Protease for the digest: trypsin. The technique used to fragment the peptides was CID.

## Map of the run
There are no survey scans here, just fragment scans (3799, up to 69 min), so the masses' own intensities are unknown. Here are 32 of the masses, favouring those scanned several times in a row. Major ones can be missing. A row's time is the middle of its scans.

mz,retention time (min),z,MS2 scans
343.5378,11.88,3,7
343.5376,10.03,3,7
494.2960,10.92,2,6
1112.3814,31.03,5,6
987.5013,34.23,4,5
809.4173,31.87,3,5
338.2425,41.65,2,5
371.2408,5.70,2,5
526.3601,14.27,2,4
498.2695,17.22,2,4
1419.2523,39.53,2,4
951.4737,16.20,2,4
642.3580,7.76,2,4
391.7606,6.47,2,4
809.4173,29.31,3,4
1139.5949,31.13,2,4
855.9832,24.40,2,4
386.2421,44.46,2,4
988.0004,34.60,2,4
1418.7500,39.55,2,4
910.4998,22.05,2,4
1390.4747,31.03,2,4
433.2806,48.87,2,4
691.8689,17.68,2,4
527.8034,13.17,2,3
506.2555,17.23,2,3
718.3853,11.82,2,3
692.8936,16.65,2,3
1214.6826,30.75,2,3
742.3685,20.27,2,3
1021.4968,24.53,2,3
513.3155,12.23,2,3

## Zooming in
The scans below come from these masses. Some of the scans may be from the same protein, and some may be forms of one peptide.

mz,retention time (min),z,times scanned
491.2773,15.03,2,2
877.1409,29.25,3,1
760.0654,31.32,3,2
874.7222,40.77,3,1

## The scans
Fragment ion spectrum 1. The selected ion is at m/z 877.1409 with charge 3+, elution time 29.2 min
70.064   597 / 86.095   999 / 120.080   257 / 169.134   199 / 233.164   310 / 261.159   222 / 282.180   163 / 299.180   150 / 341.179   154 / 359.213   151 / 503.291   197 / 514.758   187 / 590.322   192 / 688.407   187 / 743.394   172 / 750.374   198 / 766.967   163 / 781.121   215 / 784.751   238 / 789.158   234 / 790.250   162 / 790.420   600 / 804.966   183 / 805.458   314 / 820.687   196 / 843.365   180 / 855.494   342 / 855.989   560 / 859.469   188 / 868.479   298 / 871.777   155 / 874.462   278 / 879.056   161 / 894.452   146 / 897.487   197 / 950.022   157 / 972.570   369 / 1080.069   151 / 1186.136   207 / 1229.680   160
What it could be:
- FLPISSSSAADIPVHIQIDAITALK plus a sodium ion in place of a proton (+21.982 Da), site not determined, 35%
- other, 65%
Fragment matches:
ion	m/z
imm P	70.064
imm L/I	86.095
imm F	120.080
a2	233.164
b2	261.159
y17-NH3(2+)	897.487
b18(2+)	950.022
y9	972.570
y21(2+)	1080.069

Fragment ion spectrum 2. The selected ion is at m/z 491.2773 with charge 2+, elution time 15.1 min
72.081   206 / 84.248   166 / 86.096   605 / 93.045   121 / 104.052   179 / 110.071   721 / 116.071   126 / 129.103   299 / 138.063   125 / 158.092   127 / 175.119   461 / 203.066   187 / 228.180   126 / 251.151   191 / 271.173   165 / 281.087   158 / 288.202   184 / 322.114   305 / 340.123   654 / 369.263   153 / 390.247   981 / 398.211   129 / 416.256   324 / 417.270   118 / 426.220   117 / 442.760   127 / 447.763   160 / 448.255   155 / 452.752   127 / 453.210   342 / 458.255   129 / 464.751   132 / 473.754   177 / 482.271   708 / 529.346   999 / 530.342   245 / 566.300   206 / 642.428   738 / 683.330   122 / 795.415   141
What it could be:
- SDHLLQIR, 99%
Fragment matches:
ion	m/z
imm L/I	86.096
imm H	110.071
y1-NH3	158.092
y1	175.119
b2	203.066
int HL	251.151
y2-NH3	271.173
y2	288.202
b3-H2O	322.114
b3	340.123
y6(2+)	390.247
y3	416.256
y7(2+)	447.763
b4	453.210
prec-H2O(2+)	482.271
y4	529.346
b5	566.300
y5	642.428

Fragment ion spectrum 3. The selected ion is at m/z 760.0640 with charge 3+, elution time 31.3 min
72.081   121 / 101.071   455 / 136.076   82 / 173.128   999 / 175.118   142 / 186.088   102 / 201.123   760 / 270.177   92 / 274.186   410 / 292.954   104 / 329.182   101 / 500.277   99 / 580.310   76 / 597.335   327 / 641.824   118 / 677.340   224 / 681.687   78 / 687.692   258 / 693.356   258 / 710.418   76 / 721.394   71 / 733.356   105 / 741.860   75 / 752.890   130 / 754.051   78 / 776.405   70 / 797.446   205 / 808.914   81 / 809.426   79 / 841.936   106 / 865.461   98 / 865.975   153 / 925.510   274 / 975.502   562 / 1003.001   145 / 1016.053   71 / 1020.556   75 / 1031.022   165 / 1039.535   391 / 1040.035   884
What it could be:
- TVQGYLIQILADQSLPPEVR + a calcium ion in place of two protons (+37.947 Da) (site open), 90%
Fragment matches:
ion	m/z
imm V	72.081
imm Q	101.071
imm Y	136.076
a2	173.128
y1	175.118
int QG	186.088
b2	201.123
y2	274.186
b3	329.182
y4	500.277
y5-NH3	580.310
y5	597.335
y18(3+)	693.356
y6	710.418
prec-H2O(3+)	754.051
y7	797.446
y14(2+)	808.914
y15(2+)	865.461
y8	925.510
y17(2+)	975.502
y18-NH3(2+)	1031.022
y18(2+)	1039.535
y18(2+) M+1	1040.035

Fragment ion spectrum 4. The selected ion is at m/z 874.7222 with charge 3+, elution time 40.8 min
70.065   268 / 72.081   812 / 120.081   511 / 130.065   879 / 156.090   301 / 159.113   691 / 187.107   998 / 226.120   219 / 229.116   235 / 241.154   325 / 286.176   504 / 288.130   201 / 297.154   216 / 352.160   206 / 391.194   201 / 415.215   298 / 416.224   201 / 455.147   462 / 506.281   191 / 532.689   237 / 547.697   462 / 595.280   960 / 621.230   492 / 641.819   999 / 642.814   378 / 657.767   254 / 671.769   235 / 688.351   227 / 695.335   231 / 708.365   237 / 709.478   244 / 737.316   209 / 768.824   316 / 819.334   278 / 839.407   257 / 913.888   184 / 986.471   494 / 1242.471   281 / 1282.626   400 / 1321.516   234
What it could be:
- SVVEW[Oxidation]FYEFVPGAAFMLGFSER and a calcium ion in place of two protons (+37.947 Da), position not fixed by the fragments, 40%
- other, 60%
Fragment matches:
ion	m/z
imm P	70.065
imm V	72.081
imm F	120.081
a2	159.113
b2	187.107
int PGA	226.120
int VE	229.116
b3	286.176
int PGAA	297.154
y3	391.194
b4	415.215
y5	595.280
y12(2+)	641.819
y6	708.365
y7	839.407
y8	986.471
y12	1282.626

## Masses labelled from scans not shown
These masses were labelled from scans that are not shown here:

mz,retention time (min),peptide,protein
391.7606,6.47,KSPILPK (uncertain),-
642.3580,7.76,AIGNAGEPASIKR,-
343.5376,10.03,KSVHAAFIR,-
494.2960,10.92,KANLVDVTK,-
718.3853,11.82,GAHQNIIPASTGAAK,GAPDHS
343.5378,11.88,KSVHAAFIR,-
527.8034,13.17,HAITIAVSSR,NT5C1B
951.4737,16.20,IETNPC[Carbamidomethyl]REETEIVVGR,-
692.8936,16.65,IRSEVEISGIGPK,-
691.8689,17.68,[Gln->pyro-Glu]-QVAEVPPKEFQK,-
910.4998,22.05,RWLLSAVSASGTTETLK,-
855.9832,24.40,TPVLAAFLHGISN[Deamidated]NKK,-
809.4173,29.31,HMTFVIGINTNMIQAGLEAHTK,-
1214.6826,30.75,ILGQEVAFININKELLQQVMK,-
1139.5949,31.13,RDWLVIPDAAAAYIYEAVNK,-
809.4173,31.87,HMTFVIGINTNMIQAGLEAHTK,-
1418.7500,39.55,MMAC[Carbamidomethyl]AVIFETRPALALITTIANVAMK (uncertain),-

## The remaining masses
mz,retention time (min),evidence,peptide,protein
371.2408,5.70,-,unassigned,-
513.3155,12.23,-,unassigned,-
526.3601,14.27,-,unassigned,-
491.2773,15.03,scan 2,SDHLLQIR,-
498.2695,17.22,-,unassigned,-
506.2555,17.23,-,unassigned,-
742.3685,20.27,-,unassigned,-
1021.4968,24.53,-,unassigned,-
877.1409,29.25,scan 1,"FLPISSSSAADIPVHIQIDAITALK plus a sodium ion in place of a proton (+21.982 Da), site not determined (only a guess)",-
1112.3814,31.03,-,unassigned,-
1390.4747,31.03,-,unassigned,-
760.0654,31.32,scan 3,"TVQGYLIQILADQSLPPEVR, carrying a calcium ion in place of two protons (+37.947 Da) at an undetermined site",-
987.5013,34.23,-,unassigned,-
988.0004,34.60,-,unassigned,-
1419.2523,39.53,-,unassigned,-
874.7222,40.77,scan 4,"SVVEW[Oxidation]FYEFVPGAAFMLGFSER, carrying a calcium ion in place of two protons (+37.947 Da) at an undetermined site (only a guess)",-
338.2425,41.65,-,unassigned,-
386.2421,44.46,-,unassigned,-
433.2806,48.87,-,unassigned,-